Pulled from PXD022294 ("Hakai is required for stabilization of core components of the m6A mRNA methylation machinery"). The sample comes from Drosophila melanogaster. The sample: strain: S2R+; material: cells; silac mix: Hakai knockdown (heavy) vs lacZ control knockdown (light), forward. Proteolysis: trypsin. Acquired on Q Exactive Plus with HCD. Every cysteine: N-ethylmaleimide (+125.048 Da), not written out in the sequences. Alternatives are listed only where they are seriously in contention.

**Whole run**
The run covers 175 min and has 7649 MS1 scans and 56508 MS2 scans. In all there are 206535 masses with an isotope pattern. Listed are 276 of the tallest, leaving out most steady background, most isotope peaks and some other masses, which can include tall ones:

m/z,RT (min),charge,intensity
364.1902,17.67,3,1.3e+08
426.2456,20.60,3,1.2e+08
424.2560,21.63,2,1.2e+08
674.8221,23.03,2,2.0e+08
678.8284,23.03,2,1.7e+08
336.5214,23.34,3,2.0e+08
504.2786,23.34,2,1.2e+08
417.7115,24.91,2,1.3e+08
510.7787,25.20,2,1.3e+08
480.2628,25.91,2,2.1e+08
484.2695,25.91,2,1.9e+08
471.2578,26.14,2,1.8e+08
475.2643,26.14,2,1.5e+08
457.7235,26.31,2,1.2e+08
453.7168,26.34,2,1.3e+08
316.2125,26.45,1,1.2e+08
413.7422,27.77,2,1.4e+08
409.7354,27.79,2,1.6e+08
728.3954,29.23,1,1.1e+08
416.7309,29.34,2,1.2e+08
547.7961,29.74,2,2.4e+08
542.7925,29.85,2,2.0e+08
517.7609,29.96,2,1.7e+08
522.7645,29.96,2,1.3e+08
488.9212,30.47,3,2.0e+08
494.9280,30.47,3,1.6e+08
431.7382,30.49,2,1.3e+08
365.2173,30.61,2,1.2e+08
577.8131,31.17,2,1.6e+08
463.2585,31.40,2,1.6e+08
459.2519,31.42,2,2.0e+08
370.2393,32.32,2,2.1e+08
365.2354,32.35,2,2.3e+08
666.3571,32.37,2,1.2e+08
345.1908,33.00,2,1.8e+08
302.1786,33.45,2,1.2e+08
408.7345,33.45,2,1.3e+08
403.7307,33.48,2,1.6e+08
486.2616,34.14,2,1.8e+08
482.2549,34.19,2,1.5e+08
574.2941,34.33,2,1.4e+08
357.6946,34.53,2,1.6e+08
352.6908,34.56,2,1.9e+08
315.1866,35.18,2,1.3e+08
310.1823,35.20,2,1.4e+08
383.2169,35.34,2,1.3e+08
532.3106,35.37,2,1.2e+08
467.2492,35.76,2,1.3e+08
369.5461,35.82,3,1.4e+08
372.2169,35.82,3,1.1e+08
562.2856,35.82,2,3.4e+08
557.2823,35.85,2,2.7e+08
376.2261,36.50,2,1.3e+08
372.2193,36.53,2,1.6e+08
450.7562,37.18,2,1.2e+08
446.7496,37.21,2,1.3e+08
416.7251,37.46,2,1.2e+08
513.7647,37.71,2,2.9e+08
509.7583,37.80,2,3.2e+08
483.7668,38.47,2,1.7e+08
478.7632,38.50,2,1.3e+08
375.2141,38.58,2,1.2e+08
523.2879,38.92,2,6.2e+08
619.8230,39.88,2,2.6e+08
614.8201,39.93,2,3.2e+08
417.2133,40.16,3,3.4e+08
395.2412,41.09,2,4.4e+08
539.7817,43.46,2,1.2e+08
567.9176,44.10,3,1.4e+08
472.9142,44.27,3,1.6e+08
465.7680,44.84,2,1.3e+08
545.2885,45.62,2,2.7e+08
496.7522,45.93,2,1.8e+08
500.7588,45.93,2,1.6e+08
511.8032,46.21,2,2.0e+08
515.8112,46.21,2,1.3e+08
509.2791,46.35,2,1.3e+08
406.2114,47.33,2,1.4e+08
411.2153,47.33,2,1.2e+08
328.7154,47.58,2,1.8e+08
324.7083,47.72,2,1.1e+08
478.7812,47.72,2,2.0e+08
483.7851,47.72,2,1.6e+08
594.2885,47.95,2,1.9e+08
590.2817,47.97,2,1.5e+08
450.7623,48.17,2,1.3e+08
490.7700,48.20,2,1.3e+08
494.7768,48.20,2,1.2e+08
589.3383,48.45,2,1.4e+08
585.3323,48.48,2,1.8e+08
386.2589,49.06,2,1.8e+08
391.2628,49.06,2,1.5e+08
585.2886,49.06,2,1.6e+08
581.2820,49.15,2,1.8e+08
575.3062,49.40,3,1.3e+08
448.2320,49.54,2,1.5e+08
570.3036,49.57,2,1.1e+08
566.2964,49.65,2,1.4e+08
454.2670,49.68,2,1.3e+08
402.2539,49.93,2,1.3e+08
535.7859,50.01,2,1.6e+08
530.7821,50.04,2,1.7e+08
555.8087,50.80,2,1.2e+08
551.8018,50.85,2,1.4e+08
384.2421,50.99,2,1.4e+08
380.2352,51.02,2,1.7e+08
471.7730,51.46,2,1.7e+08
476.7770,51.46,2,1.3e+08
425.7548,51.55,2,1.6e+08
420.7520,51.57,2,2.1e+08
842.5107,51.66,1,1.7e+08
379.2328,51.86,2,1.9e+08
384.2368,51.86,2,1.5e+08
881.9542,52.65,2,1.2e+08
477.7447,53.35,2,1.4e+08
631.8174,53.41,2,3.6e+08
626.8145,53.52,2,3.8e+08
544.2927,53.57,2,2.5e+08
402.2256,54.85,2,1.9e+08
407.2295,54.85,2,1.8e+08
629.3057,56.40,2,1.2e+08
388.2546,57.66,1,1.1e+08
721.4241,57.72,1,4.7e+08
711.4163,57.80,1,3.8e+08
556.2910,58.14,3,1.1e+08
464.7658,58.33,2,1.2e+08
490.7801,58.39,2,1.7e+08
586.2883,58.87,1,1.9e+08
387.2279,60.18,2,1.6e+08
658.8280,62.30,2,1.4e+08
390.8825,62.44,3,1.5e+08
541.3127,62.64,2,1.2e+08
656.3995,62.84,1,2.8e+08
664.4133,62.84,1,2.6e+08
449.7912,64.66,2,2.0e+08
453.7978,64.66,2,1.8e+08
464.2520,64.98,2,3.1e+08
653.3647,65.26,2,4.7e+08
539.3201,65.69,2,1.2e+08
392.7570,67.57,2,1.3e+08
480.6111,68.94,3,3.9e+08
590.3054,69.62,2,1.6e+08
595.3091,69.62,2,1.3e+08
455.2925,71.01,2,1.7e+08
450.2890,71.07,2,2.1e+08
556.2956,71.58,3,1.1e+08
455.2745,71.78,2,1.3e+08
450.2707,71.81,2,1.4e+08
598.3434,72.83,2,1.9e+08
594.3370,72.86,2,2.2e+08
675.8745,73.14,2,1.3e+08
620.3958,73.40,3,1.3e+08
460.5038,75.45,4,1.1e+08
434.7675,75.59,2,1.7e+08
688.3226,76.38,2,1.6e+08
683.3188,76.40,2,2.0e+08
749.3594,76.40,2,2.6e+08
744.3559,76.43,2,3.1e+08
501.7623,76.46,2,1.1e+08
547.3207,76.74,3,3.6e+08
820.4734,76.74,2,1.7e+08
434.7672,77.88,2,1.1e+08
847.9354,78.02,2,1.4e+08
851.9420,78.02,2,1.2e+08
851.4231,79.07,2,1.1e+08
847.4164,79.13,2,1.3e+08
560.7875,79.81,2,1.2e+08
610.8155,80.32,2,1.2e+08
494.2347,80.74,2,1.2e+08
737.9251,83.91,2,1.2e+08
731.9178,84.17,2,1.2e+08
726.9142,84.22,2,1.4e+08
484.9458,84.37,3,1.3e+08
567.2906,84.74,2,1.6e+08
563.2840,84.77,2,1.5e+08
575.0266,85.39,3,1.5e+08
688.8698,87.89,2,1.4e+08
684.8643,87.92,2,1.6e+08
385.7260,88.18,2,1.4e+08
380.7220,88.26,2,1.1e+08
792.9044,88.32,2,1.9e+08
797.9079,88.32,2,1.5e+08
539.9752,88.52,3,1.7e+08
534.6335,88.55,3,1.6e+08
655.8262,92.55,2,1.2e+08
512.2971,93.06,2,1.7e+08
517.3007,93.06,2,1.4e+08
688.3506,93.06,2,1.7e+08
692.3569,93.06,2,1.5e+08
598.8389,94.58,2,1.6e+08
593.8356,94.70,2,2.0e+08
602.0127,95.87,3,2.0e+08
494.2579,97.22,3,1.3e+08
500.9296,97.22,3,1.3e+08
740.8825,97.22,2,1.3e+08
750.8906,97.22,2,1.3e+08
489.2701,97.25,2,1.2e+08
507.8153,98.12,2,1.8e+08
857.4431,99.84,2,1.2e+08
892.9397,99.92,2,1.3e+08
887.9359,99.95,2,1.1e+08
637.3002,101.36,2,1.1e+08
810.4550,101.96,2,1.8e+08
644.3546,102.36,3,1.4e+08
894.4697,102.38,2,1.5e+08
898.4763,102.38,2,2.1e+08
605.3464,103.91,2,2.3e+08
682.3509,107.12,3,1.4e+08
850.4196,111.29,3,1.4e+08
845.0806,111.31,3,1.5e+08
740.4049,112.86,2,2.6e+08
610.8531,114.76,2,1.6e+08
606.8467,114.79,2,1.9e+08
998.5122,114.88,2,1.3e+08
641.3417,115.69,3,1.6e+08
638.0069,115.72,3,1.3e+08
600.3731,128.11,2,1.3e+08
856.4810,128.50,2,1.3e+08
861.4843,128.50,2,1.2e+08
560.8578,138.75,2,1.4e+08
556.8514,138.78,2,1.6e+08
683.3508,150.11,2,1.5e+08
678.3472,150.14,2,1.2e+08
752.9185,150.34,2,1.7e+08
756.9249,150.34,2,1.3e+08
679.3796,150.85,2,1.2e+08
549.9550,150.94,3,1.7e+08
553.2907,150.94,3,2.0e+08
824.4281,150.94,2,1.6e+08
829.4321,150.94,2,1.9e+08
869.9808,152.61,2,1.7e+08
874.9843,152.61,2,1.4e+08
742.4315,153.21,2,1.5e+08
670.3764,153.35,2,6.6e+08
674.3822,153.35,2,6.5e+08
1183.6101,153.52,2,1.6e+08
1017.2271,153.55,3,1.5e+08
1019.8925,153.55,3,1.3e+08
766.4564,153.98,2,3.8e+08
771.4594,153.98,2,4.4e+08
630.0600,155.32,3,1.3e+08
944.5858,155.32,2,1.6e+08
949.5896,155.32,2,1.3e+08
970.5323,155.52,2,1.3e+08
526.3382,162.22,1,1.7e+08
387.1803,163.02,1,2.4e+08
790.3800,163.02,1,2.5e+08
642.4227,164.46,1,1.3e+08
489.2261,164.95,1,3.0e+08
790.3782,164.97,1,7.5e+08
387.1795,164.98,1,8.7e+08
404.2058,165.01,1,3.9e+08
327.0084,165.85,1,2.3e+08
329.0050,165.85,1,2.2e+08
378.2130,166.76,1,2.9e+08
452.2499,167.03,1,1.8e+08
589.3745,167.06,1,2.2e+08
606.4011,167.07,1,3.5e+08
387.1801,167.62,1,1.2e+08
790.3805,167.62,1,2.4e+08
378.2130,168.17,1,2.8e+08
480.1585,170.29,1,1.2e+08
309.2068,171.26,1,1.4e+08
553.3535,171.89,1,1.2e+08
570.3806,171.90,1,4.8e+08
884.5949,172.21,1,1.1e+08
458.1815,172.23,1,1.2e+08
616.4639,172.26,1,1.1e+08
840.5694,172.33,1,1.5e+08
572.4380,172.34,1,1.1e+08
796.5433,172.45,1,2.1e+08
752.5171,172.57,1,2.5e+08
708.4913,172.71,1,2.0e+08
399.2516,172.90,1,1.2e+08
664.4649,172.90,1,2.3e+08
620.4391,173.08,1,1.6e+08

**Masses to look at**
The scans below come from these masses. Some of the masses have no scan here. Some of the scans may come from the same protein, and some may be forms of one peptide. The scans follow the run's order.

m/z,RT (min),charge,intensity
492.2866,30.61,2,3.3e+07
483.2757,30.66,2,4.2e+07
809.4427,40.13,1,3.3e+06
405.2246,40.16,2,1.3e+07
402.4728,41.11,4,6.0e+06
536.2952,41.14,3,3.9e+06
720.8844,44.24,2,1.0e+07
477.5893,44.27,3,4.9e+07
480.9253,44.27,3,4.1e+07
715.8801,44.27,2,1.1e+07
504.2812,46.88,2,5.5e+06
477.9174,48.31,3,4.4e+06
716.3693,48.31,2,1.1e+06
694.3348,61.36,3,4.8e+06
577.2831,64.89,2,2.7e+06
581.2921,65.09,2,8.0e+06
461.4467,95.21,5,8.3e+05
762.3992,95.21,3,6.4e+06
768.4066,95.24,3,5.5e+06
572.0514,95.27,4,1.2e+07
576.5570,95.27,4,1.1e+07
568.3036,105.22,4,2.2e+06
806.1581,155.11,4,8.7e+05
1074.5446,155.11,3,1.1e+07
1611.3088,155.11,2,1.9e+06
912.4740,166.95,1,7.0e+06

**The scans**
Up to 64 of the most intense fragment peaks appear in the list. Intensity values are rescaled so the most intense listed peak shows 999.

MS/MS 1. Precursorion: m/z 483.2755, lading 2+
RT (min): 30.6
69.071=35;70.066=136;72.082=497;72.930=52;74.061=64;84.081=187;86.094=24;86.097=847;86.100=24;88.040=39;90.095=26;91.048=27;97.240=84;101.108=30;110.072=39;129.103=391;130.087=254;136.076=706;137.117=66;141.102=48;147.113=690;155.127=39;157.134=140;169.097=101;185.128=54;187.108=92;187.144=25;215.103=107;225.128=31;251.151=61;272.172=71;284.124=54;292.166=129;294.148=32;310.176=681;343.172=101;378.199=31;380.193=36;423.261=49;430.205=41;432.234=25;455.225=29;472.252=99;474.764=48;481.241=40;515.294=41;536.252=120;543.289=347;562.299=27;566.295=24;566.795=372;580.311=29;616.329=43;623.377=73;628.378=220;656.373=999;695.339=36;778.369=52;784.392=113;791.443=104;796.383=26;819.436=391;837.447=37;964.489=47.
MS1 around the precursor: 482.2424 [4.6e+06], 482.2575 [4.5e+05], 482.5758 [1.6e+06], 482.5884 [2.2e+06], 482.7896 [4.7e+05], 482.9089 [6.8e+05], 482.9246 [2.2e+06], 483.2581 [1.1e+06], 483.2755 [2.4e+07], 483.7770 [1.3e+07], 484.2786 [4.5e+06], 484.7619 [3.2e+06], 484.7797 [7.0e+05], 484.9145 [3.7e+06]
Ions assigned: 656.373 (b6), 86.097 (L/I immonium), 136.076 (Y immonium), 147.113 (y1), 310.176 (y2), 819.436 (b7), 129.103 (y1-H2O), 543.289 (b5), 130.087 (y1-NH3), 628.378 (a6), 84.081 (K-NH3 immonium), 292.166 (y2-H2O), 791.443 (a7), 343.172 (b3), 623.377 (y5), 423.261 (y3), 474.764 (prec-NH3++), 430.205 (b4), 515.294 (a5), 88.040 (D immonium), 101.108 (K immonium)
Leading candidate: RADSLIYK
Reliability: 0.98

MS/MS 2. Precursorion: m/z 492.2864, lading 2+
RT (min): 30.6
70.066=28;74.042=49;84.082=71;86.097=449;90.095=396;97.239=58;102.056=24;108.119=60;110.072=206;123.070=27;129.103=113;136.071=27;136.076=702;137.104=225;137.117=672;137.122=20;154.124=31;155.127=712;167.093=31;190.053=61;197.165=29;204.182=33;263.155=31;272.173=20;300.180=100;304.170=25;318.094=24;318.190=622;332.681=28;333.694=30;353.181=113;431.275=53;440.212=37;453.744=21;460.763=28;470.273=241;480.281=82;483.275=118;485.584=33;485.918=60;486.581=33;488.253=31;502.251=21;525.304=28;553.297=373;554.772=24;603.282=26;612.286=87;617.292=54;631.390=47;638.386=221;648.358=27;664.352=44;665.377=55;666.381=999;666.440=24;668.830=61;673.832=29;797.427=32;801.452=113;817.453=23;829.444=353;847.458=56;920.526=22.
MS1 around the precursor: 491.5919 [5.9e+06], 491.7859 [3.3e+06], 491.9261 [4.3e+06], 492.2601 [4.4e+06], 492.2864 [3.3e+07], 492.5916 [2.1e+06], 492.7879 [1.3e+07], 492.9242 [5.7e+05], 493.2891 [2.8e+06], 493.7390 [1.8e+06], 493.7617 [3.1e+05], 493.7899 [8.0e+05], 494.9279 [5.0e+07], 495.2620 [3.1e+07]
Ions assigned: 666.381 (b6), 155.127 (y1), 136.076 (Y immonium), 137.117 (y1-H2O), 318.190 (y2), 86.097 (L/I immonium), 553.297 (b5), 829.444 (b7), 638.386 (a6), 483.275 (prec-H2O++), 353.181 (b3), 801.452 (a7), 300.180 (y2-H2O), 431.275 (y3), 631.390 (y5), 440.212 (b4), 333.694 (b6++), 525.304 (a5), 817.453 (y7)
Leading candidate: R[Label:13C(6)15N(4)]ADSLIYK[Label:13C(6)15N(2)]
Reliability: 0.99

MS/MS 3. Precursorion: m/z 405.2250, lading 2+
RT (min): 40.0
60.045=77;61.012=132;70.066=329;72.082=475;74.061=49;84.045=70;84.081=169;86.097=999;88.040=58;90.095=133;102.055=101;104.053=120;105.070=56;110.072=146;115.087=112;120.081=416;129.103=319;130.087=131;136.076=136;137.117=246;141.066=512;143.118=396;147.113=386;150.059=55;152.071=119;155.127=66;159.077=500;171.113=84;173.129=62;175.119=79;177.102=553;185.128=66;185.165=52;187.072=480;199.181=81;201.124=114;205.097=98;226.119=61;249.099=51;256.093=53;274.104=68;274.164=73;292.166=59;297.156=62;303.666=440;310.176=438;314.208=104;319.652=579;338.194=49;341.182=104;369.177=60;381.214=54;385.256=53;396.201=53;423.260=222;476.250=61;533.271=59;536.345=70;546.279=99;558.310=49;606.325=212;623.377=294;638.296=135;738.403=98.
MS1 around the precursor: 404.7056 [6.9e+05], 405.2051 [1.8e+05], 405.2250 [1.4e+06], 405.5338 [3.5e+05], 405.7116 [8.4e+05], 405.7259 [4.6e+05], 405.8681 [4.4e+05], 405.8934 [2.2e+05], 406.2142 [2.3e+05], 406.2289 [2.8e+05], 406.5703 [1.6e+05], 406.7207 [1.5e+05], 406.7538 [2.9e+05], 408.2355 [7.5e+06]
Compared with scan 1, the neutral mass is about 156.10 Da lighter. Shared peaks include scan 1's y1, y2, y3 and y5. Moved by the same mass: that scan's b3 to 187.072 (b2 here), b4 to 274.104 (b3 here).
Ions assigned: 86.097 (L/I immonium), 159.077 (a2), 187.072 (b2), 310.176 (y2), 147.113 (y1), 129.103 (y1-H2O), 623.377 (y5), 423.260 (y3), 84.081 (K-NH3 immonium), 136.076 (Y immonium), 130.087 (y1-NH3), 314.208 (internal SLI), 738.403 (y6), 60.045 (S immonium), 536.345 (y4), 274.104 (b3), 369.177 (b4-H2O), 292.166 (y2-H2O), 88.040 (D immonium), 256.093 (b3-H2O)
Leading candidate: ADSLIYK
Reliability: 0.99

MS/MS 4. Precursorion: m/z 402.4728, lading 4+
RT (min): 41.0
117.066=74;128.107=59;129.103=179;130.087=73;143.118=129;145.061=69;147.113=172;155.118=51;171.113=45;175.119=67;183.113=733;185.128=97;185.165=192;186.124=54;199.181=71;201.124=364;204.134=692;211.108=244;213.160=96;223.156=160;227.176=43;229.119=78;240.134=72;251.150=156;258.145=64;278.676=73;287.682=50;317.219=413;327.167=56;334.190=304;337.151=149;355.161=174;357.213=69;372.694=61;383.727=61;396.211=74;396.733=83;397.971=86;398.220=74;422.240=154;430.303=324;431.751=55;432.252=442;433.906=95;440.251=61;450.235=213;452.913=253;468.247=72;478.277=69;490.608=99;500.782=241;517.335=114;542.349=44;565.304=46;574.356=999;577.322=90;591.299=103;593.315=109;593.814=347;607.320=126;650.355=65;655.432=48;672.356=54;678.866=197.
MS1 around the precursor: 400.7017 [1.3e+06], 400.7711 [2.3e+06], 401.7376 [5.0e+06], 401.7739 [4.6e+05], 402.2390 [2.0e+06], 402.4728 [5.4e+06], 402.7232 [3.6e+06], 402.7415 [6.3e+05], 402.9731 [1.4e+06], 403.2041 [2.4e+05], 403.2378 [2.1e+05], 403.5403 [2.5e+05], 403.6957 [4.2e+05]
Ions assigned: 432.252 (y7++), 593.814 (y10++), 334.190 (y8+++), 452.913 (y12+++), 500.782 (y8++), 678.866 (y12++), 223.156 (a2), 251.150 (b2), 607.320 (b6), 490.608 (y13+++), 185.128 (y1), 433.906 (y11+++), 397.971 (prec-H2O++++), 396.733 (y6++), 398.220 (prec-NH3++++), 396.211 (y10+++), 478.277 (b5), 650.355 (y11++), 372.694 (b7++), 565.304 (y9++)
Leading candidate: HLGLGEHAEQALR[Label:13C(6)15N(4)]R[Label:13C(6)15N(4)]
Reliability: 0.99

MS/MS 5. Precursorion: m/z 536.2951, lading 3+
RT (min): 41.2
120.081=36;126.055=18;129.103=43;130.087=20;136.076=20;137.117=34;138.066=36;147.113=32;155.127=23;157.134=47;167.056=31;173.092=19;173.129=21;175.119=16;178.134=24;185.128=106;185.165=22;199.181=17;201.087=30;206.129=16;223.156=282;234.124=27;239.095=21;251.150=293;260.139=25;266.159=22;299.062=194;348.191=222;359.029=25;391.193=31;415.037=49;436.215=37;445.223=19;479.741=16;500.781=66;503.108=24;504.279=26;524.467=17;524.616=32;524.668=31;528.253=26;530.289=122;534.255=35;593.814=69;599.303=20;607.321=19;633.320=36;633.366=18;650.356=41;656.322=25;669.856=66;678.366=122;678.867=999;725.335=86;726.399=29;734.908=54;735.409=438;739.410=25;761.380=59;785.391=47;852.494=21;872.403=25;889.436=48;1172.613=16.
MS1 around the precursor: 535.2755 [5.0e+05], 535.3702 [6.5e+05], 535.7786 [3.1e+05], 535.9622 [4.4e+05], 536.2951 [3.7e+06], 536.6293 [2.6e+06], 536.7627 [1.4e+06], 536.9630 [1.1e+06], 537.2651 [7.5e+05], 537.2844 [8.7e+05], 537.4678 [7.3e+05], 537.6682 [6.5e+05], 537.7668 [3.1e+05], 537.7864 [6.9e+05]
Same neutral mass as scan 4, in a different charge state and at about the same time. The peaks in common include that scan's b2, b6, y1, y8++, y10++, y11++ and y12++.
Ions assigned: 678.867 (y12++), 735.409 (y13++), 251.150 (b2), 223.156 (a2), 530.289 (prec-H2O+++), 185.128 (y1), 593.814 (y10++), 669.856 (y12-H2O++), 500.781 (y8++), 650.356 (y11++), 201.087 (internal AE), 726.399 (y13-H2O++), 528.253 (b10-NH3++), 607.321 (b6), 173.092 (internal AE-CO)
Leading candidate: HLGLGEHAEQALR[Label:13C(6)15N(4)]R[Label:13C(6)15N(4)]
Reliability: 0.90

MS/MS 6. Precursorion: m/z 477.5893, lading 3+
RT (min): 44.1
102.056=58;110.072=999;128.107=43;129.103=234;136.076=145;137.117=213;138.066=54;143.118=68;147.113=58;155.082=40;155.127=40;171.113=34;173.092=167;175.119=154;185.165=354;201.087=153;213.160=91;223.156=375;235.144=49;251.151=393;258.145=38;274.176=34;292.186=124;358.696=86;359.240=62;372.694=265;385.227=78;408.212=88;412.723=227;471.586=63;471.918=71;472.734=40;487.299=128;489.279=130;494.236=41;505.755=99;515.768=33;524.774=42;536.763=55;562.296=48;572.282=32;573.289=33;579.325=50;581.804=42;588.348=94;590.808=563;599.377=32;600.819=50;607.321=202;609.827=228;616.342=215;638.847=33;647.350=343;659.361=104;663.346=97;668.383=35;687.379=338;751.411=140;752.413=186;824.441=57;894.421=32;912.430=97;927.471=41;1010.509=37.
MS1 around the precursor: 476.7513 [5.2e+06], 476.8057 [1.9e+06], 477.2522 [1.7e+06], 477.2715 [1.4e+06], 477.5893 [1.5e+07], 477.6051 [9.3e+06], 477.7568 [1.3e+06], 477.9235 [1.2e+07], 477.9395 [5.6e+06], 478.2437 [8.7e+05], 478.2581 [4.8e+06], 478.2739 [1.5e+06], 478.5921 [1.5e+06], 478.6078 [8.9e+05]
Against scan 4, this peptide measures about 176.12 Da lighter. Shared peaks include scan 4's b2, b6 and b7++. Shifted by that mass, divided by the ion's charge: scan 4's y8++ to 412.723 (y7++ here), y10++ to 505.755 (y9++ here), y11++ to 562.296 (y10++ here), y12++ to 590.808 (y11++ here).
Ions assigned: 110.072 (H immonium), 590.808 (y11++), 251.151 (b2), 223.156 (a2), 647.350 (y12++), 687.379 (y6), 372.694 (b7++), 412.723 (y7++), 616.342 (y5), 607.321 (b6), 173.092 (internal AE-CO), 175.119 (y1), 201.087 (internal AE), 487.299 (y4), 505.755 (y9++), 408.212 (b8++), 471.918 (prec-NH3+++), 143.118 (internal LG-CO), 471.586 (prec-H2O+++), 359.240 (y3), 102.056 (E immonium), 824.441 (y7), 536.763 (b10++), 579.325 (a6), 562.296 (y10++), 581.804 (y11-H2O++), 472.734 (b9++), 1010.509 (y9), 171.113 (internal LG), 572.282 (b11++)
Leading candidate: HLGLGEHAEQALR
Reliability: 0.99

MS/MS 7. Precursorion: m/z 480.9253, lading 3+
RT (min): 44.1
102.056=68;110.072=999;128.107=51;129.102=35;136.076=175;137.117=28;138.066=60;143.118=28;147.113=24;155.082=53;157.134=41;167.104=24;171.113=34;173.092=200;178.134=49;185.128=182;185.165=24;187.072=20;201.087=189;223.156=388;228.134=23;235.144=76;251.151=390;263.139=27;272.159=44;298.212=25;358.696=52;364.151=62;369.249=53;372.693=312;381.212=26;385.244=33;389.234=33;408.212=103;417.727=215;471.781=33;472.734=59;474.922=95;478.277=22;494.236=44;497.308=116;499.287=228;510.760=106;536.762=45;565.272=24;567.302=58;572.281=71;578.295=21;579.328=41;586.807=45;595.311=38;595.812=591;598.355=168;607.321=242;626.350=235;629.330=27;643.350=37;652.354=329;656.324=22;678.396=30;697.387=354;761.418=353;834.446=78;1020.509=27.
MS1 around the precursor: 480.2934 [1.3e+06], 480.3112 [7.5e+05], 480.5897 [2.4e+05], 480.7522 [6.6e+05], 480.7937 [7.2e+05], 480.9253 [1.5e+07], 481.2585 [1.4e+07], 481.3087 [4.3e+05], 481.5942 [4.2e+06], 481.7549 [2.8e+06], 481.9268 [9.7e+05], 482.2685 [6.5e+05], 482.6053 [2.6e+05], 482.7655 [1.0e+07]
Compared with scan 6, this peptide measures about 10.01 Da heavier. The peaks in common include scan 6's b2, b6, b7++, b8++, b9++, b10++ and b11++. Shifted by that mass: scan 6's y1 to 185.128, y3 to 369.249, y4 to 497.308, y5 to 626.350, y6 to 697.387.
Ions assigned: 110.072 (H immonium), 595.812 (y11++), 251.151 (b2), 223.156 (a2), 697.387 (y6), 652.354 (y12++), 372.693 (b7++), 607.321 (b6), 626.350 (y5), 417.727 (y7++), 173.092 (internal AE-CO), 201.087 (internal AE), 185.128 (y1), 497.308 (y4), 510.760 (y9++), 408.212 (b8++), 474.922 (prec-H2O+++), 834.446 (y7), 572.281 (b11++), 102.056 (E immonium), 472.734 (b9++), 567.302 (y10++), 369.249 (y3), 586.807 (y11-H2O++), 536.762 (b10++), 579.328 (a6), 643.350 (y12-H2O++), 171.113 (internal LG), 143.118 (internal LG-CO), 1020.509 (y9), 298.212 (y2), 228.134 (internal GLG), 478.277 (b5), 187.072 (internal GE)
Leading candidate: HLGLGEHAEQALR[Label:13C(6)15N(4)]
Reliability: 0.99

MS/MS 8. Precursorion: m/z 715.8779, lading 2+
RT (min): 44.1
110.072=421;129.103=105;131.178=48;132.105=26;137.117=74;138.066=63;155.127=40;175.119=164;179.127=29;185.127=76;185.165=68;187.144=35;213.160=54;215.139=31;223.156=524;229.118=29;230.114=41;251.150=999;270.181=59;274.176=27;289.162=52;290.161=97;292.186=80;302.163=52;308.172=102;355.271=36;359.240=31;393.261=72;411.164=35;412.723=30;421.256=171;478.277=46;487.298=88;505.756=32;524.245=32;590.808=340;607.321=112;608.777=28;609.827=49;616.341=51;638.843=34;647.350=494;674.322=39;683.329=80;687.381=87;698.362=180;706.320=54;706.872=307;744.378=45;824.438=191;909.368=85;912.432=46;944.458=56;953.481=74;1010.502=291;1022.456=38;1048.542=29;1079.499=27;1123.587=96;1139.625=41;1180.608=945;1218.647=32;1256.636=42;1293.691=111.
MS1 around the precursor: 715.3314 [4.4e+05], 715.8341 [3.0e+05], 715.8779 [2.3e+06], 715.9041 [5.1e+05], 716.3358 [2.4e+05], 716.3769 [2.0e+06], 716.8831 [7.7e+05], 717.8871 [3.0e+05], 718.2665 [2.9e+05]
The same neutral mass as scan 6, in a different charge state and at about the same time. The peaks in common include scan 6's y5, y6, y7, y7++, y9, y9++, y11++ and y12++.
Ions assigned: 251.150 (b2), 1180.608 (y11), 223.156 (a2), 647.350 (y12++), 110.072 (H immonium), 590.808 (y11++), 706.872 (prec-H2O++), 1010.502 (y9), 824.438 (y7), 421.256 (b4), 175.119 (y1), 607.321 (b6), 1293.691 (y12), 308.172 (b3), 290.161 (b3-H2O), 1123.587 (y10), 487.298 (y4), 687.381 (y6), 185.127 (internal AL), 953.481 (y8), 393.261 (a4), 944.458 (b9), 616.341 (y5), 478.277 (b5), 744.378 (b7), 1256.636 (b12), 505.756 (y9++), 359.240 (y3), 412.723 (y7++)
Leading candidate: HLGLGEHAEQALR
Reliability: 0.99

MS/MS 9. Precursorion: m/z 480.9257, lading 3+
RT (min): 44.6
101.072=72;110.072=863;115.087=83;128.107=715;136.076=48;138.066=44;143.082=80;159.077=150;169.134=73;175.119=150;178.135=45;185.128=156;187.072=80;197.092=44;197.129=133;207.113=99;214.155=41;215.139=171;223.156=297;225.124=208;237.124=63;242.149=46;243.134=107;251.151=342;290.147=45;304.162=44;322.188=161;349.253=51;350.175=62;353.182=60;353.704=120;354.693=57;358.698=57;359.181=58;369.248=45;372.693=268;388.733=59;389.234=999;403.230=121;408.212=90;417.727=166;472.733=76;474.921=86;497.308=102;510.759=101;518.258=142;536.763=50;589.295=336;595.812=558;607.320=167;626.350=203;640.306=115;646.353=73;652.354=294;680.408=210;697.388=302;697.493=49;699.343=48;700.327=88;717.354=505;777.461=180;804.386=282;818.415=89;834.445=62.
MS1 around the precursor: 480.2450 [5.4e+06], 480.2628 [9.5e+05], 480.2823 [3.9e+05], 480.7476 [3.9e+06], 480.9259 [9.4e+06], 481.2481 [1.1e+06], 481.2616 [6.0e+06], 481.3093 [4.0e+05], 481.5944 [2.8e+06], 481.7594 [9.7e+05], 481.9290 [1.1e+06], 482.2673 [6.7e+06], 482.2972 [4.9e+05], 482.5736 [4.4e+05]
The same precursor as scan 7 and at about the same time. Recurring here: scan 7's y4, y5, y6, y7, y7++, y9++, y11++ and y12++.
Ions assigned: 110.072 (H immonium), 595.812 (y11++), 251.151 (b2), 697.388 (y6), 223.156 (a2), 652.354 (y12++), 372.693 (b7++), 626.350 (y5), 607.320 (b6), 417.727 (y7++), 185.128 (y1), 497.308 (y4), 510.759 (y9++), 408.212 (b8++), 474.921 (prec-H2O+++), 472.733 (b9++), 101.072 (Q immonium), 834.445 (y7), 536.763 (b10++), 369.248 (y3), 304.162 (b6++)
Leading candidate: HLGLGEHAEQALR[Label:13C(6)15N(4)]
Reliability: 0.99

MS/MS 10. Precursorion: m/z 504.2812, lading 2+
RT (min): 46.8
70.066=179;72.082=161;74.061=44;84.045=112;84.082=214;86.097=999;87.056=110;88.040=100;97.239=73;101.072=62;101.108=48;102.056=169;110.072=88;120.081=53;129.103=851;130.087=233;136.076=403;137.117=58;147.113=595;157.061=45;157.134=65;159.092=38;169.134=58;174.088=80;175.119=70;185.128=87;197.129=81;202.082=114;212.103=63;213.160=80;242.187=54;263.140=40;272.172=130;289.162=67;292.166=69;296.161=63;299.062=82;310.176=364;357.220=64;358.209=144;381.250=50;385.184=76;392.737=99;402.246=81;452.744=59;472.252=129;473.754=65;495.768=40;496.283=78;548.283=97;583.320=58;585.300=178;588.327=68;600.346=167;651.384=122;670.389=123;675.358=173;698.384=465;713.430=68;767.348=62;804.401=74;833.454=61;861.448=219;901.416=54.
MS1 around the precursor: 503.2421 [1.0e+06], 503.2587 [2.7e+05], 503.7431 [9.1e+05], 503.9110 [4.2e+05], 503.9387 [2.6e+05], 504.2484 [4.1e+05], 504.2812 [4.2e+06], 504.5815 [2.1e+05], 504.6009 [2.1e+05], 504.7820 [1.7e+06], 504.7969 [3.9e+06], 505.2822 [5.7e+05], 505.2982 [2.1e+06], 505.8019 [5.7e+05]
Compared with scan 1, this peptide measures about 42.01 Da heavier. The peaks in common include that scan's y1 and y2. Shifted by that mass: that scan's b3 to 385.184, b5 to 585.300, b6 to 698.384, b7 to 861.448.
Ions assigned: 86.097 (L/I immonium), 129.103 (y1-H2O), 147.113 (y1), 698.384 (b6), 136.076 (Y immonium), 310.176 (y2), 130.087 (y1-NH3), 861.448 (b7), 84.082 (K-NH3 immonium), 585.300 (b5), 670.389 (a6), 88.040 (D immonium), 385.184 (b3), 292.166 (y2-H2O), 833.454 (a7), 101.108 (K immonium), 495.768 (prec-NH3++)
Leading candidate: [Acetyl]-RADSLIYK
Reliability: 0.60

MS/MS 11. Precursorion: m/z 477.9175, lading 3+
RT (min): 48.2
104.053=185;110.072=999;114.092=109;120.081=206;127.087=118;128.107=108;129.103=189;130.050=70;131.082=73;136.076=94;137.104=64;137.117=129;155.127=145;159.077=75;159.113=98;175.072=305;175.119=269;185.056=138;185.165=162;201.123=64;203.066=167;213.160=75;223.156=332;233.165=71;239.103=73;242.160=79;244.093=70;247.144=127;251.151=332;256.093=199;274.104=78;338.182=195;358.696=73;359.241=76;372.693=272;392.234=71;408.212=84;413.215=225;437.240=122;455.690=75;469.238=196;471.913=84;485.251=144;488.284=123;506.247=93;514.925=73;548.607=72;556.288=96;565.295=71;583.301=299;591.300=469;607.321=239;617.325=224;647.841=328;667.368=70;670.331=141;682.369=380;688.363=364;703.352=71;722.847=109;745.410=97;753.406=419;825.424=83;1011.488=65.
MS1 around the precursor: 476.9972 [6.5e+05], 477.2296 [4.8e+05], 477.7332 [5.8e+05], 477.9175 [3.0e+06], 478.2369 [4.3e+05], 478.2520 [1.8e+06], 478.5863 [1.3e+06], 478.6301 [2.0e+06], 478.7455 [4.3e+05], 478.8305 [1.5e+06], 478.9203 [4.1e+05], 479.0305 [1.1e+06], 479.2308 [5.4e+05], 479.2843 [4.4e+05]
Relative to scan 6, this peptide measures about 0.98 Da heavier. The peaks in common include scan 6's b2, b6, b7++, b8++, y1 and y3. Moved by the same mass, divided by the ion's charge: scan 6's y4 to 488.284, y5 to 617.325, y6 to 688.363, y7 to 825.424, y7++ to 413.215.
Ions assigned: 110.072 (H immonium), 591.300 (y11++), 688.363 (y6), 223.156 (a2), 251.151 (b2), 647.841 (y12++), 372.693 (b7++), 175.119 (y1), 607.321 (b6), 413.215 (y7++), 617.325 (y5), 488.284 (y4), 506.247 (y9++), 408.212 (b8++), 471.913 (prec-H2O+++), 825.424 (y7), 359.241 (y3), 1011.488 (y9)
Leading candidate: HLGLGEHAEQ[Deamidated]ALR
Reliability: 0.99

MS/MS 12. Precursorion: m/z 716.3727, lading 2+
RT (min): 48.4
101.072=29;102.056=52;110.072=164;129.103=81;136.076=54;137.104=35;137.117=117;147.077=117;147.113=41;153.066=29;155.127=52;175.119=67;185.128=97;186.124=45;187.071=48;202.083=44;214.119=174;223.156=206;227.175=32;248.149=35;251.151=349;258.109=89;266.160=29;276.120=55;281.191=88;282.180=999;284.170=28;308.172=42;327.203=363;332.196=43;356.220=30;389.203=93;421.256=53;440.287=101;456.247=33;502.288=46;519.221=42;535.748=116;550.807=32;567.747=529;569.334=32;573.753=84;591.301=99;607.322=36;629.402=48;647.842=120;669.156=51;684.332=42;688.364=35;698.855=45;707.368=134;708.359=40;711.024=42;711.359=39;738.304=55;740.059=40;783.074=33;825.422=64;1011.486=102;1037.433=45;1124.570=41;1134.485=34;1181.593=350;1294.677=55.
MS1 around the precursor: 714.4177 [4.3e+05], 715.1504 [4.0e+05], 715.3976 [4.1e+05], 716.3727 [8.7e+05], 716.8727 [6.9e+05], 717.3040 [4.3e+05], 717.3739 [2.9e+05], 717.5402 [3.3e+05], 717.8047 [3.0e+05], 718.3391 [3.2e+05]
Same neutral mass as scan 11, in a different charge state and at about the same time. Shared peaks include scan 11's b2, b6, y1, y6, y7, y9, y11++ and y12++.
Ions assigned: 1181.593 (y11), 251.151 (b2), 223.156 (a2), 110.072 (H immonium), 707.368 (prec-H2O++), 647.842 (y12++), 1011.486 (y9), 591.301 (y11++), 175.119 (y1), 825.422 (y7), 1294.677 (y12), 421.256 (b4), 102.056 (E immonium), 308.172 (b3), 1124.570 (y10), 607.322 (b6), 688.364 (y6)
Leading candidate: HLGLGEHAEQ[Deamidated]ALR
Reliability: 0.90

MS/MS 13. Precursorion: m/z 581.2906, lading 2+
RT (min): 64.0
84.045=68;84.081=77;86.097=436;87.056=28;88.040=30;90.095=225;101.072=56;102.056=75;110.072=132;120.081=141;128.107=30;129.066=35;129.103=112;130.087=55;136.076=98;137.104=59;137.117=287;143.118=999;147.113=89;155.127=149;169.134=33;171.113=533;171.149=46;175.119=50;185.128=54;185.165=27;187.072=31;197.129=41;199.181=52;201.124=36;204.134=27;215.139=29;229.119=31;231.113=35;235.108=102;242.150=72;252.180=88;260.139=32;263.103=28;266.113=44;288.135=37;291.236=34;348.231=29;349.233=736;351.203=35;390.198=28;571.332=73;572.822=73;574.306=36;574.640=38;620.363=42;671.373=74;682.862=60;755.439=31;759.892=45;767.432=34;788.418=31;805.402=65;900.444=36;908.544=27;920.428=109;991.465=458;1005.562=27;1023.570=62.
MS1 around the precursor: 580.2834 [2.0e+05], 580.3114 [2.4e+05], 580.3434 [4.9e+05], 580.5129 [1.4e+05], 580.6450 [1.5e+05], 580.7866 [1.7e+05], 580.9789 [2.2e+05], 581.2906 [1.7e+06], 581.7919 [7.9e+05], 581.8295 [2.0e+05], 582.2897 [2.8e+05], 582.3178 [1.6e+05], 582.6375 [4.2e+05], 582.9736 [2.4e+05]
Ions assigned: 143.118 (a2), 349.233 (y3), 171.113 (b2), 991.465 (y8), 86.097 (L/I immonium), 137.117 (y1-H2O), 155.127 (y1), 920.428 (y7), 252.180 (y2), 242.150 (b3), 805.402 (y6), 187.072 (internal AD), 88.040 (D immonium)
Leading candidate: AVADDCIPPK[Label:13C(6)15N(2)]
Reliability: 0.99

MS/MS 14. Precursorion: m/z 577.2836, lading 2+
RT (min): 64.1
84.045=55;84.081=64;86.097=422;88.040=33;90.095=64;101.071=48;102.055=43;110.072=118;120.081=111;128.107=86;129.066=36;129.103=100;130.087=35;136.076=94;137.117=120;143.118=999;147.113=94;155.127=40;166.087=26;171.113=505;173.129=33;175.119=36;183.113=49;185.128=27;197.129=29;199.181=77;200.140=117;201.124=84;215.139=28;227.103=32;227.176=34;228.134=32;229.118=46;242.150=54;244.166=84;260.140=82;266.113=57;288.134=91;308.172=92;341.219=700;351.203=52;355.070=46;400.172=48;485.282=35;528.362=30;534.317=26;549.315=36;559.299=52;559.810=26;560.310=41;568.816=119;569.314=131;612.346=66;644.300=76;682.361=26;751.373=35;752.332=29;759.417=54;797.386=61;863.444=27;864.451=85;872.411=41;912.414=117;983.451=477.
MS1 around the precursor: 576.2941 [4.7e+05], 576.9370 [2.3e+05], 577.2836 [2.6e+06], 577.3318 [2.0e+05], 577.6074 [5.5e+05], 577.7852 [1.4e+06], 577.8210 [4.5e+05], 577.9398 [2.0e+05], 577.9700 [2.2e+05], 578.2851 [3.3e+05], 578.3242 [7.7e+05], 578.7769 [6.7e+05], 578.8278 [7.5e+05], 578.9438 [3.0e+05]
Against scan 13, the neutral mass is about 8.01 Da lighter. The peaks in common include scan 13's b2 and b3. Moved by the same mass: scan 13's y1 to 147.113, y2 to 244.166, y3 to 341.219, y6 to 797.386, y7 to 912.414.
Ions assigned: 143.118 (a2), 341.219 (y3), 171.113 (b2), 983.451 (y8), 86.097 (L/I immonium), 912.414 (y7), 129.103 (y1-H2O), 147.113 (y1), 244.166 (y2), 84.081 (K-NH3 immonium), 797.386 (y6), 242.150 (b3), 130.087 (y1-NH3), 88.040 (D immonium), 682.361 (y5)
Leading candidate: AVADDCIPPK
Reliability: 0.99

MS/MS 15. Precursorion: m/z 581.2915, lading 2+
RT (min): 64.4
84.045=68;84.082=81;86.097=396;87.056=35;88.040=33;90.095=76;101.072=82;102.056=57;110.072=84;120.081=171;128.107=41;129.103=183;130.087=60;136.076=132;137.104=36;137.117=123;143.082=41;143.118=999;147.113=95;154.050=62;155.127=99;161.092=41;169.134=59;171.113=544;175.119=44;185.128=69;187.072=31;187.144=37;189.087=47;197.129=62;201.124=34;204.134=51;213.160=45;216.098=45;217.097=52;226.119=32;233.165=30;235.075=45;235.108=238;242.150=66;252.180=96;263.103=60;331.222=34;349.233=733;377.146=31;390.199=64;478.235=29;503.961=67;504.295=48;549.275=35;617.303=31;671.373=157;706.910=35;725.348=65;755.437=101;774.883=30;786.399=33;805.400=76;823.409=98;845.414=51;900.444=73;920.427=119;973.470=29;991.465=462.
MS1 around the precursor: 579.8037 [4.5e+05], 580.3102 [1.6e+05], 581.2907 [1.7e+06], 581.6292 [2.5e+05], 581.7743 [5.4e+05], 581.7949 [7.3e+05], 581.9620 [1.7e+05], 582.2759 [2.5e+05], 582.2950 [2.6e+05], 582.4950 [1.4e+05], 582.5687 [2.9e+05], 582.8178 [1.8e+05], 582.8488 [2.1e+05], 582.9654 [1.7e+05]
The same precursor as scan 13 and at about the same time. Shared peaks include that scan's b2, b3, y1, y2, y3, y6, y7 and y8.
Ions assigned: 143.118 (a2), 349.233 (y3), 171.113 (b2), 991.465 (y8), 86.097 (L/I immonium), 137.117 (y1-H2O), 920.427 (y7), 155.127 (y1), 252.180 (y2), 805.400 (y6), 242.150 (b3), 331.222 (y3-H2O), 88.040 (D immonium), 187.072 (internal AD)
Leading candidate: AVADDCIPPK[Label:13C(6)15N(2)]
Reliability: 0.99

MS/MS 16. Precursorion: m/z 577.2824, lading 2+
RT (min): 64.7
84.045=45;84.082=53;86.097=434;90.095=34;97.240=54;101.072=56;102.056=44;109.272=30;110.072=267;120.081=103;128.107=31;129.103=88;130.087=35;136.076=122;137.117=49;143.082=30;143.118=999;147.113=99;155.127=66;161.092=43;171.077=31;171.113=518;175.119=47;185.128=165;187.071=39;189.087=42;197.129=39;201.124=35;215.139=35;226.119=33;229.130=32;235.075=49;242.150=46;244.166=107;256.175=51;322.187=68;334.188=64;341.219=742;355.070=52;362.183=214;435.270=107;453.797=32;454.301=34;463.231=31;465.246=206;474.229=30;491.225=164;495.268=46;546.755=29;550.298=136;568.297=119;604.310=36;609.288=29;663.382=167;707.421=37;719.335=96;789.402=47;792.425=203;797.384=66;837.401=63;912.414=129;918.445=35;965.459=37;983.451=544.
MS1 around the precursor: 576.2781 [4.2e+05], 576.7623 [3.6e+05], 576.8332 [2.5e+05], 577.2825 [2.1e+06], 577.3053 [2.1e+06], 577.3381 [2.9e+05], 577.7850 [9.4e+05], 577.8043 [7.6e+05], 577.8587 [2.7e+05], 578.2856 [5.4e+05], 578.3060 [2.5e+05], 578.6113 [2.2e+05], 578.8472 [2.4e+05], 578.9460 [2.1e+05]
Same precursor as scan 14. Recurring here: that scan's b2, b3, y1, y2, y3, y6, y7 and y8.
Ions assigned: 143.118 (a2), 341.219 (y3), 983.451 (y8), 171.113 (b2), 86.097 (L/I immonium), 912.414 (y7), 244.166 (y2), 147.113 (y1), 129.103 (y1-H2O), 797.384 (y6), 84.082 (K-NH3 immonium), 242.150 (b3), 187.071 (internal AD), 130.087 (y1-NH3), 454.301 (y4)
Leading candidate: AVADDCIPPK
Reliability: 0.99

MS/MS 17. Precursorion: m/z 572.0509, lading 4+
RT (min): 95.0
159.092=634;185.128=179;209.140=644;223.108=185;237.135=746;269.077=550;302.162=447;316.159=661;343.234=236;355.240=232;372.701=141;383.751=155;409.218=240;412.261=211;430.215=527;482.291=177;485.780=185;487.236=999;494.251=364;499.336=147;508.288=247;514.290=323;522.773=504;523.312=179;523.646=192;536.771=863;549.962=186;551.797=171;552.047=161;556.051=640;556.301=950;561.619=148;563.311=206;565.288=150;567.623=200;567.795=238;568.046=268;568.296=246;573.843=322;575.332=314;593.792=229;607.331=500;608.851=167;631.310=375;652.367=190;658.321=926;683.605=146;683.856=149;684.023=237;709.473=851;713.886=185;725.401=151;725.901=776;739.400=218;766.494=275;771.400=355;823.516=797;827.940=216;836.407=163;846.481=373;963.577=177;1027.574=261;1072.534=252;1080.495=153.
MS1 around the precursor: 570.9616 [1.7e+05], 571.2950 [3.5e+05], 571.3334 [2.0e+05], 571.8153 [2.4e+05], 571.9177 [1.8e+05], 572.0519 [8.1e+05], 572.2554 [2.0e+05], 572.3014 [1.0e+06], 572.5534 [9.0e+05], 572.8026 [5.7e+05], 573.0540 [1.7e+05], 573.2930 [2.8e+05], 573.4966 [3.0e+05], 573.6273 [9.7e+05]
Ions assigned: 487.236 (b8++), 556.301 (prec-CH4SO++++ M+1), 658.321 (b11++), 536.771 (b9++), 709.473 (y6), 823.516 (y8), 237.135 (b2), 316.159 (b5++), 209.140 (a2), 556.051 (prec-CH4SO++++), 159.092 (W immonium), 430.215 (b7++), 607.331 (y11++), 631.310 (b5), 494.251 (b4), 771.400 (y14++), 514.290 (y10++), 575.332 (y11-CH4SO++), 766.494 (y7), 568.046 (prec-NH3++++ M+1), 1027.574 (y10), 1072.534 (b9), 568.296 (prec-NH3++++ M+2), 567.795 (prec-NH3++++), 343.234 (y3), 355.240 (y6++), 739.400 (y14-CH4SO++), 827.940 (y15++), 412.261 (y8++), 713.886 (y13++), 485.780 (y9++), 482.291 (y10-CH4SO++), 963.577 (y10-CH4SO), 383.751 (y7++), 499.336 (y4), 372.701 (b6++)
Leading candidate: HVWAHLDNVWGM[Oxidation]GGPLRPVK
Reliability: 0.99

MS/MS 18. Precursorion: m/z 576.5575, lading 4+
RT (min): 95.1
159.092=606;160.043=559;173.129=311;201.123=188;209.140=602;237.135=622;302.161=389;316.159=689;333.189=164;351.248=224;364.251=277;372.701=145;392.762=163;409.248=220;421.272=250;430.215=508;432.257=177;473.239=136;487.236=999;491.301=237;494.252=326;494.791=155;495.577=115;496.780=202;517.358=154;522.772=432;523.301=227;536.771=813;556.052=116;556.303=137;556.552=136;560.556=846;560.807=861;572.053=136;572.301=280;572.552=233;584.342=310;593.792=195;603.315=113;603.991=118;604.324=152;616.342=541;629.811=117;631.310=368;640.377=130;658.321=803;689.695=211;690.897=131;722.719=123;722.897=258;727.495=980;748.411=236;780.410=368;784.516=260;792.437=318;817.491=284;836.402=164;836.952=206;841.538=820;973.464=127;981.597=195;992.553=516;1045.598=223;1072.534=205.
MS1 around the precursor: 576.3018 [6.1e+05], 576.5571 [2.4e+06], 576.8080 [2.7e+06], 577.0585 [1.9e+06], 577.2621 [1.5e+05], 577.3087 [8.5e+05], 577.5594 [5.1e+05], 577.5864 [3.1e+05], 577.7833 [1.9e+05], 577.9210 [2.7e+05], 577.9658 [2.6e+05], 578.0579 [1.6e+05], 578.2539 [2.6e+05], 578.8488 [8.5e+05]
Relative to scan 17, the neutral mass is about 18.03 Da heavier. Recurring here: that scan's b5, b5++, b6++, b7++, b8++, b9, b9++ and b11++. Shifted by that mass, divided by the ion's charge: scan 17's y4 to 517.358, y6 to 727.495, y6++ to 364.251, y7 to 784.516, y7++ to 392.762.
Ions assigned: 487.236 (b8++), 727.495 (y6), 560.807 (prec-CH4SO++++ M+1), 560.556 (prec-CH4SO++++), 841.538 (y8), 536.771 (b9++), 658.321 (b11++), 316.159 (b5++), 237.135 (b2), 159.092 (W immonium), 209.140 (a2), 616.342 (y11++), 430.215 (b7++), 780.410 (y14++), 631.310 (b5), 494.252 (b4), 584.342 (y11-CH4SO++), 572.301 (prec-NH3++++), 364.251 (y6++), 784.516 (y7), 722.897 (y13++), 421.272 (y8++), 491.301 (y10-CH4SO++), 748.411 (y14-CH4SO++), 572.552 (prec-NH3++++ M+1), 523.301 (y10++), 351.248 (y3), 1045.598 (y10), 689.695 (y18+++), 836.952 (y15++), 1072.534 (b9), 981.597 (y10-CH4SO), 392.762 (y7++), 494.791 (y9++), 517.358 (y4), 604.324 (y16+++ M+1), 372.701 (b6++), 572.053 (prec-H2O++++), 690.897 (y13-CH4SO++), 973.464 (b8), 722.719 (y19+++), 603.991 (y16+++), 629.811 (b10++), 603.315 (a5)
Leading candidate: HVWAHLDNVWGM[Oxidation]GGPLR[Label:13C(6)15N(4)]PVK[Label:13C(6)15N(2)]
Reliability: 0.99

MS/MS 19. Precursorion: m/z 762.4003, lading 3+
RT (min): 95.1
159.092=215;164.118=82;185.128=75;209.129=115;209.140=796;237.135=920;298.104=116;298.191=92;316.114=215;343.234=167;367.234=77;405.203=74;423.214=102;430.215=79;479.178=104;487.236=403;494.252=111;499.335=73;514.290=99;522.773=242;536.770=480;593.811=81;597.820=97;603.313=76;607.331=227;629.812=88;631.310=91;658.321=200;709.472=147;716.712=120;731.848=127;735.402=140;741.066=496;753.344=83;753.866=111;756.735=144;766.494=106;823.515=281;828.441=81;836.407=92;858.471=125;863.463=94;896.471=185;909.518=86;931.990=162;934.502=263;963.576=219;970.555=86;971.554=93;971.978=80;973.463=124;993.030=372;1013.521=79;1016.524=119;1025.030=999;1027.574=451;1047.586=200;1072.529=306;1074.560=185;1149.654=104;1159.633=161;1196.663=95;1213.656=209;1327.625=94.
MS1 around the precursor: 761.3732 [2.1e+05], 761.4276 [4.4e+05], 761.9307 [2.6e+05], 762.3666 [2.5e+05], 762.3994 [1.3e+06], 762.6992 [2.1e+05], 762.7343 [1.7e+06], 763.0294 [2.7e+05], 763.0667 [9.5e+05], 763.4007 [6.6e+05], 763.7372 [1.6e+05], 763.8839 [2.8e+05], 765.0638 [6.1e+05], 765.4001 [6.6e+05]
Same neutral mass as scan 17, in a different charge state and at about the same time. The peaks in common include that scan's y3, y4, y6, y7, y8, y10, y10++ and y11++.
Ions assigned: 1025.030 (y18++), 237.135 (b2), 209.140 (a2), 741.066 (prec-CH4SO+++), 536.770 (b9++), 1027.574 (y10), 487.236 (b8++), 993.030 (y18-CH4SO++), 1072.529 (b9), 823.515 (y8), 607.331 (y11++), 963.576 (y10-CH4SO), 159.092 (W immonium), 1213.656 (y11), 658.321 (b11++), 1074.560 (y19++), 896.471 (y16++), 343.234 (y3), 931.990 (y17++), 709.472 (y6), 973.463 (b8), 716.712 (y19+++), 1016.524 (y18-NH3++), 494.252 (b4), 766.494 (y7), 1149.654 (y11-CH4SO), 423.214 (b3), 514.290 (y10++), 971.554 (y9 M+1), 631.310 (b5), 629.812 (b10++), 970.555 (y9), 971.978 (b17++), 430.215 (b7++), 603.313 (a5), 405.203 (b3-H2O), 499.335 (y4)
Leading candidate: HVWAHLDNVWGM[Oxidation]GGPLRPVK
Reliability: 0.99

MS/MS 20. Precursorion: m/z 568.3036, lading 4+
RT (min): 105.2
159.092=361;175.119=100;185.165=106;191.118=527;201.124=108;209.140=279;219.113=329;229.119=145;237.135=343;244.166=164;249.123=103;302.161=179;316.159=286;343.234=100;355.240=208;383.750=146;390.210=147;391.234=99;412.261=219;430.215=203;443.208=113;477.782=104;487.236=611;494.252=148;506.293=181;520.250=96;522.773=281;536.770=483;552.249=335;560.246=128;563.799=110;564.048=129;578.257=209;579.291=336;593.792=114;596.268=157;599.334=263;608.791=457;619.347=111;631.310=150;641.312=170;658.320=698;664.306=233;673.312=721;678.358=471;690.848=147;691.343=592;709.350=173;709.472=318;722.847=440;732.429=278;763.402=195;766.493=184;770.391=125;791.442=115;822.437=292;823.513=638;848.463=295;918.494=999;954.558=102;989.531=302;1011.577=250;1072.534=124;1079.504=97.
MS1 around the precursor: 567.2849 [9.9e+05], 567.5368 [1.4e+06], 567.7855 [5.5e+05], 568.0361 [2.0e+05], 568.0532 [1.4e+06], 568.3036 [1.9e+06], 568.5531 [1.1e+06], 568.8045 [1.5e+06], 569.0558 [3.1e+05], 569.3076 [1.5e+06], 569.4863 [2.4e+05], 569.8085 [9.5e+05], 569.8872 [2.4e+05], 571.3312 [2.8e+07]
Ions assigned: 658.320 (b11++), 823.513 (y8), 487.236 (b8++), 536.770 (b9++), 678.358 (y18+++), 159.092 (W immonium), 237.135 (b2), 709.472 (y6), 316.159 (b5++), 209.140 (a2), 599.334 (y11++), 1011.577 (y10), 412.261 (y8++), 355.240 (y6++), 430.215 (b7++), 763.402 (y14++), 766.493 (y7), 506.293 (y10++), 631.310 (b5), 494.252 (b4), 383.750 (y7++), 229.119 (internal LD), 564.048 (prec-NH3++++ M+1), 1072.534 (b9), 563.799 (prec-NH3++++), 201.124 (internal LD-CO), 477.782 (y9++), 954.558 (y9), 343.234 (y3)
Leading candidate: HVWAHLDNVWGMGGPLRPVK at M+1
Reliability: 0.99

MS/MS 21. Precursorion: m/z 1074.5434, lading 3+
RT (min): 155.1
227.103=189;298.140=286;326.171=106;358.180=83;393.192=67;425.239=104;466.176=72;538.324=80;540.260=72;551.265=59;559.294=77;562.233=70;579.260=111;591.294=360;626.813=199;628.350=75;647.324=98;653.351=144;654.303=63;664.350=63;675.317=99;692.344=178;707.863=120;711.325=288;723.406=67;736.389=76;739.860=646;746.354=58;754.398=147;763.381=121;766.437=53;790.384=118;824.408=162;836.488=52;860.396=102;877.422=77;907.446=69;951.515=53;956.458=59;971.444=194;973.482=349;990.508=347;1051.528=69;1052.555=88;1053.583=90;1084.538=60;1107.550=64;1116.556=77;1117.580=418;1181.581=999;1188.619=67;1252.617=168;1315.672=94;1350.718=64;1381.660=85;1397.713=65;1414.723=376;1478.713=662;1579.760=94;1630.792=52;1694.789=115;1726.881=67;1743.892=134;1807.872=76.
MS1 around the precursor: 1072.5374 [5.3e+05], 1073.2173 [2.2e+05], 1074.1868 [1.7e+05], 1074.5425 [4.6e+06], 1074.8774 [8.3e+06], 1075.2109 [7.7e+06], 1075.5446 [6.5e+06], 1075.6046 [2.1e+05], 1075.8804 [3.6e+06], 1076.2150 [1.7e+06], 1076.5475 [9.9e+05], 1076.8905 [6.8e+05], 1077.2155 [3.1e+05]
Ions assigned: 1181.581 (y10), 1478.713 (y13), 739.860 (y13++), 591.294 (y10++), 973.482 (b9-NH3), 990.508 (b9), 298.140 (internal PEA), 626.813 (y11++), 971.444 (y8), 227.103 (internal PE), 692.344 (b6), 1252.617 (y11), 653.351 (internal PDLVLD), 1743.892 (b16), 763.381 (b7), 790.384 (y14++), 1694.789 (y15), 579.260 (b5), 326.171 (internal LPD), 425.239 (internal PDLV), 860.396 (b8-NH3), 675.317 (b6-NH3), 1315.672 (b12), 1579.760 (y14), 1381.660 (y12), 538.324 (internal PDLVL), 1116.556 (y20++), 877.422 (b8), 1807.872 (y16), 628.350 (b6-CH4SO), 466.176 (b4), 562.233 (b5-NH3), 1726.881 (b16-NH3), 1397.713 (b13-NH3), 1107.550 (y20-H2O++), 664.350 (a6), 551.265 (a5), 746.354 (b7-NH3)
Leading candidate: GFNM[Oxidation]LLANLPDLVLDTPEAPIMLGNFM[Dioxidation]AR
Reliability: 0.50
Lower-ranked matches: GFNM[Oxidation]LLANLPDLVLDTPEAPIM[Dioxidation]LGNFMAR 0.40
Positional isomers that this scan does not fully resolve.

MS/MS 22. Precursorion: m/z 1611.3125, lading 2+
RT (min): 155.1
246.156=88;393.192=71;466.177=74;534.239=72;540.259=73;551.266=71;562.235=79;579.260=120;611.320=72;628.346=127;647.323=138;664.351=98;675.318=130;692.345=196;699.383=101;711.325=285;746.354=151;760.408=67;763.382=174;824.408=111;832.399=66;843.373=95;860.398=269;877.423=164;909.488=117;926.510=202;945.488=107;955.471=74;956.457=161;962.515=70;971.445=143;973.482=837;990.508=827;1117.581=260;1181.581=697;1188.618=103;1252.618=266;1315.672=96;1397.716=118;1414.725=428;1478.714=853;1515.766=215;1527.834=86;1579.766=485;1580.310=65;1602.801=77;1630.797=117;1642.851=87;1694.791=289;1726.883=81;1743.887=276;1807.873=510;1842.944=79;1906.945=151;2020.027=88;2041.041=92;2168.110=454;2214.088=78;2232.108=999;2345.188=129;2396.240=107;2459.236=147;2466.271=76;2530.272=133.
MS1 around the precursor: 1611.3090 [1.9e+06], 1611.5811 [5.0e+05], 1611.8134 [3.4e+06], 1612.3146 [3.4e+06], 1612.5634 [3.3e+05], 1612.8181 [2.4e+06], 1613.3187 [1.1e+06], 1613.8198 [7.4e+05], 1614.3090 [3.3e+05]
Ions assigned: 2232.108 (y20), 1478.714 (y13), 973.482 (b9-NH3), 990.508 (b9), 1181.581 (y10), 1807.873 (y16), 1579.766 (y14), 1694.791 (y15), 1743.887 (b16), 860.398 (b8-NH3), 1252.618 (y11), 926.510 (b9-CH4SO), 692.345 (b6), 763.382 (b7), 877.423 (b8), 1906.945 (y17), 746.354 (b7-NH3), 2459.236 (y22), 971.445 (y8), 2530.272 (y23), 675.318 (b6-NH3), 2345.188 (y21), 628.346 (b6-CH4SO), 579.260 (b5), 1397.716 (b13-NH3), 699.383 (b7-CH4SO), 664.351 (a6), 1315.672 (b12), 2041.041 (b19), 246.156 (y2), 2020.027 (y18), 1642.851 (b15), 1527.834 (b14), 1726.883 (b16-NH3), 562.235 (b5-NH3), 2214.088 (y20-H2O), 1602.801 (prec-NH3++), 466.177 (b4), 551.266 (a5), 962.515 (a9)
Leading candidate: GFNM[Oxidation]LLANLPDLVLDTPEAPIMLGNFM[Dioxidation]AR
Reliability: 0.45
Lower-ranked matches: GFNM[Oxidation]LLANLPDLVLDTPEAPIM[Dioxidation]LGNFMAR 0.40
Positional isomers that this scan does not fully resolve.

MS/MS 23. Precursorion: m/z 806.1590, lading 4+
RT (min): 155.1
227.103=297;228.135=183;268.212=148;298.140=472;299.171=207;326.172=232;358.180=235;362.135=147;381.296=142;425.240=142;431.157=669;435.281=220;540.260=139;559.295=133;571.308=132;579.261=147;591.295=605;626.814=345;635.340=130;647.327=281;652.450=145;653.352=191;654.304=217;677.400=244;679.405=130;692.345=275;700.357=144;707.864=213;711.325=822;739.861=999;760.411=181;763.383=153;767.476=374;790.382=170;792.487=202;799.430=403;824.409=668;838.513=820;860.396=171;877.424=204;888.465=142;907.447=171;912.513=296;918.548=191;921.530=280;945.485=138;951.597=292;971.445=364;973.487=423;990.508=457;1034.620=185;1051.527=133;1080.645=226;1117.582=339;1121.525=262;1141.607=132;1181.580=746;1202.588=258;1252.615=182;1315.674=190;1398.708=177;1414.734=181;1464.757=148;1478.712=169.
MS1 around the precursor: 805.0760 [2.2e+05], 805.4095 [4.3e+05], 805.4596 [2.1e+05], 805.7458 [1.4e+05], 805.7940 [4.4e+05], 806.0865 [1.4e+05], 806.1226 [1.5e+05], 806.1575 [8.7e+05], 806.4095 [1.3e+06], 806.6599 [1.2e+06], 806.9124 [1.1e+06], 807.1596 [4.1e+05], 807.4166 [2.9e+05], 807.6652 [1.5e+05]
Ions assigned: 739.861 (y13++), 1181.580 (y10), 591.295 (y10++), 298.140 (internal PEA), 990.508 (b9), 973.487 (b9-NH3), 971.445 (y8), 626.814 (y11++), 692.345 (b6), 1202.588 (b11), 326.172 (internal LPD), 299.171 (internal LAN), 877.424 (b8), 653.352 (internal PDLVLD), 1315.674 (b12), 1252.615 (y11), 1414.734 (b13), 860.396 (b8-NH3), 790.382 (y14++), 1478.712 (y13), 763.383 (b7), 579.261 (b5), 425.240 (internal PDLV)
Leading candidate: GFNM[Oxidation]LLANLPDLVLDTPEAPIMLGNFM[Dioxidation]AR
Reliability: 0.20
Lower-ranked matches: GFNM[Oxidation]LLANLPDLVLDTPEAPIM[Dioxidation]LGNFMAR 0.15
Positional isomers that this scan does not fully resolve.

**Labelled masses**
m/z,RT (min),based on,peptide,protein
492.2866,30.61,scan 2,R[Label:13C(6)15N(4)]ADSLIYK[Label:13C(6)15N(2)],Pdcd4
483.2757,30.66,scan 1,RADSLIYK,Pdcd4
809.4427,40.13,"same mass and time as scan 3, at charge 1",ADSLIYK,Pdcd4
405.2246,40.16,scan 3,ADSLIYK,Pdcd4
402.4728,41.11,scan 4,HLGLGEHAEQALR[Label:13C(6)15N(4)]R[Label:13C(6)15N(4)],Pdcd4
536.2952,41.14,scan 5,HLGLGEHAEQALR[Label:13C(6)15N(4)]R[Label:13C(6)15N(4)],Pdcd4
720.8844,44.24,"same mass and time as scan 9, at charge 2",HLGLGEHAEQALR[Label:13C(6)15N(4)],Pdcd4
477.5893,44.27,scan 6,HLGLGEHAEQALR,Pdcd4
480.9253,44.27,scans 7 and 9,HLGLGEHAEQALR[Label:13C(6)15N(4)],Pdcd4
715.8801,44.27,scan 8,HLGLGEHAEQALR,Pdcd4
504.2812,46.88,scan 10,[Acetyl]-RADSLIYK (uncertain),"Pdcd4, if the peptide is right"
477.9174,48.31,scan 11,HLGLGEHAEQ[Deamidated]ALR,Pdcd4
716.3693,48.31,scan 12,HLGLGEHAEQ[Deamidated]ALR,Pdcd4
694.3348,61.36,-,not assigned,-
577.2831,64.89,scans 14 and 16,AVADDCIPPK,Pdcd4
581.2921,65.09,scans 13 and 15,AVADDCIPPK[Label:13C(6)15N(2)],Pdcd4
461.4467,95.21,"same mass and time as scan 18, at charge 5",HVWAHLDNVWGM[Oxidation]GGPLR[Label:13C(6)15N(4)]PVK[Label:13C(6)15N(2)],Pdcd4
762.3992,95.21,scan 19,HVWAHLDNVWGM[Oxidation]GGPLRPVK,Pdcd4
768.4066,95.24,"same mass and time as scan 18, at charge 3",HVWAHLDNVWGM[Oxidation]GGPLR[Label:13C(6)15N(4)]PVK[Label:13C(6)15N(2)],Pdcd4
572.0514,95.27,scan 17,HVWAHLDNVWGM[Oxidation]GGPLRPVK,Pdcd4
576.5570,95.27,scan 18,HVWAHLDNVWGM[Oxidation]GGPLR[Label:13C(6)15N(4)]PVK[Label:13C(6)15N(2)],Pdcd4
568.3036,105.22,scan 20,HVWAHLDNVWGMGGPLRPVK at M+1,Pdcd4
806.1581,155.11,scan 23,GFNM[Oxidation]LLANLPDLVLDTPEAPIMLGNFM[Dioxidation]AR (only a guess),"Pdcd4, if the peptide is right"
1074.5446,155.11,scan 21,GFNM[Oxidation]LLANLPDLVLDTPEAPIMLGNFM[Dioxidation]AR (site uncertain),Pdcd4
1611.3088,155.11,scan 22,GFNM[Oxidation]LLANLPDLVLDTPEAPIMLGNFM[Dioxidation]AR (site uncertain),Pdcd4
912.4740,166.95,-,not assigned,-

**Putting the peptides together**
- Scans 1, 2, 3, 4, 5, 6, 7, 8, 9, 11, 12, 13, 14, 15, 16, 17, 18, 19, 20, 21 and 22: 7 peptides of Programmed cell death protein 4 (Pdcd4, Q9VY91). These scans cover residues 272-310 and 321-361 of its 509 residues. Scans 10 and 23 may belong here too.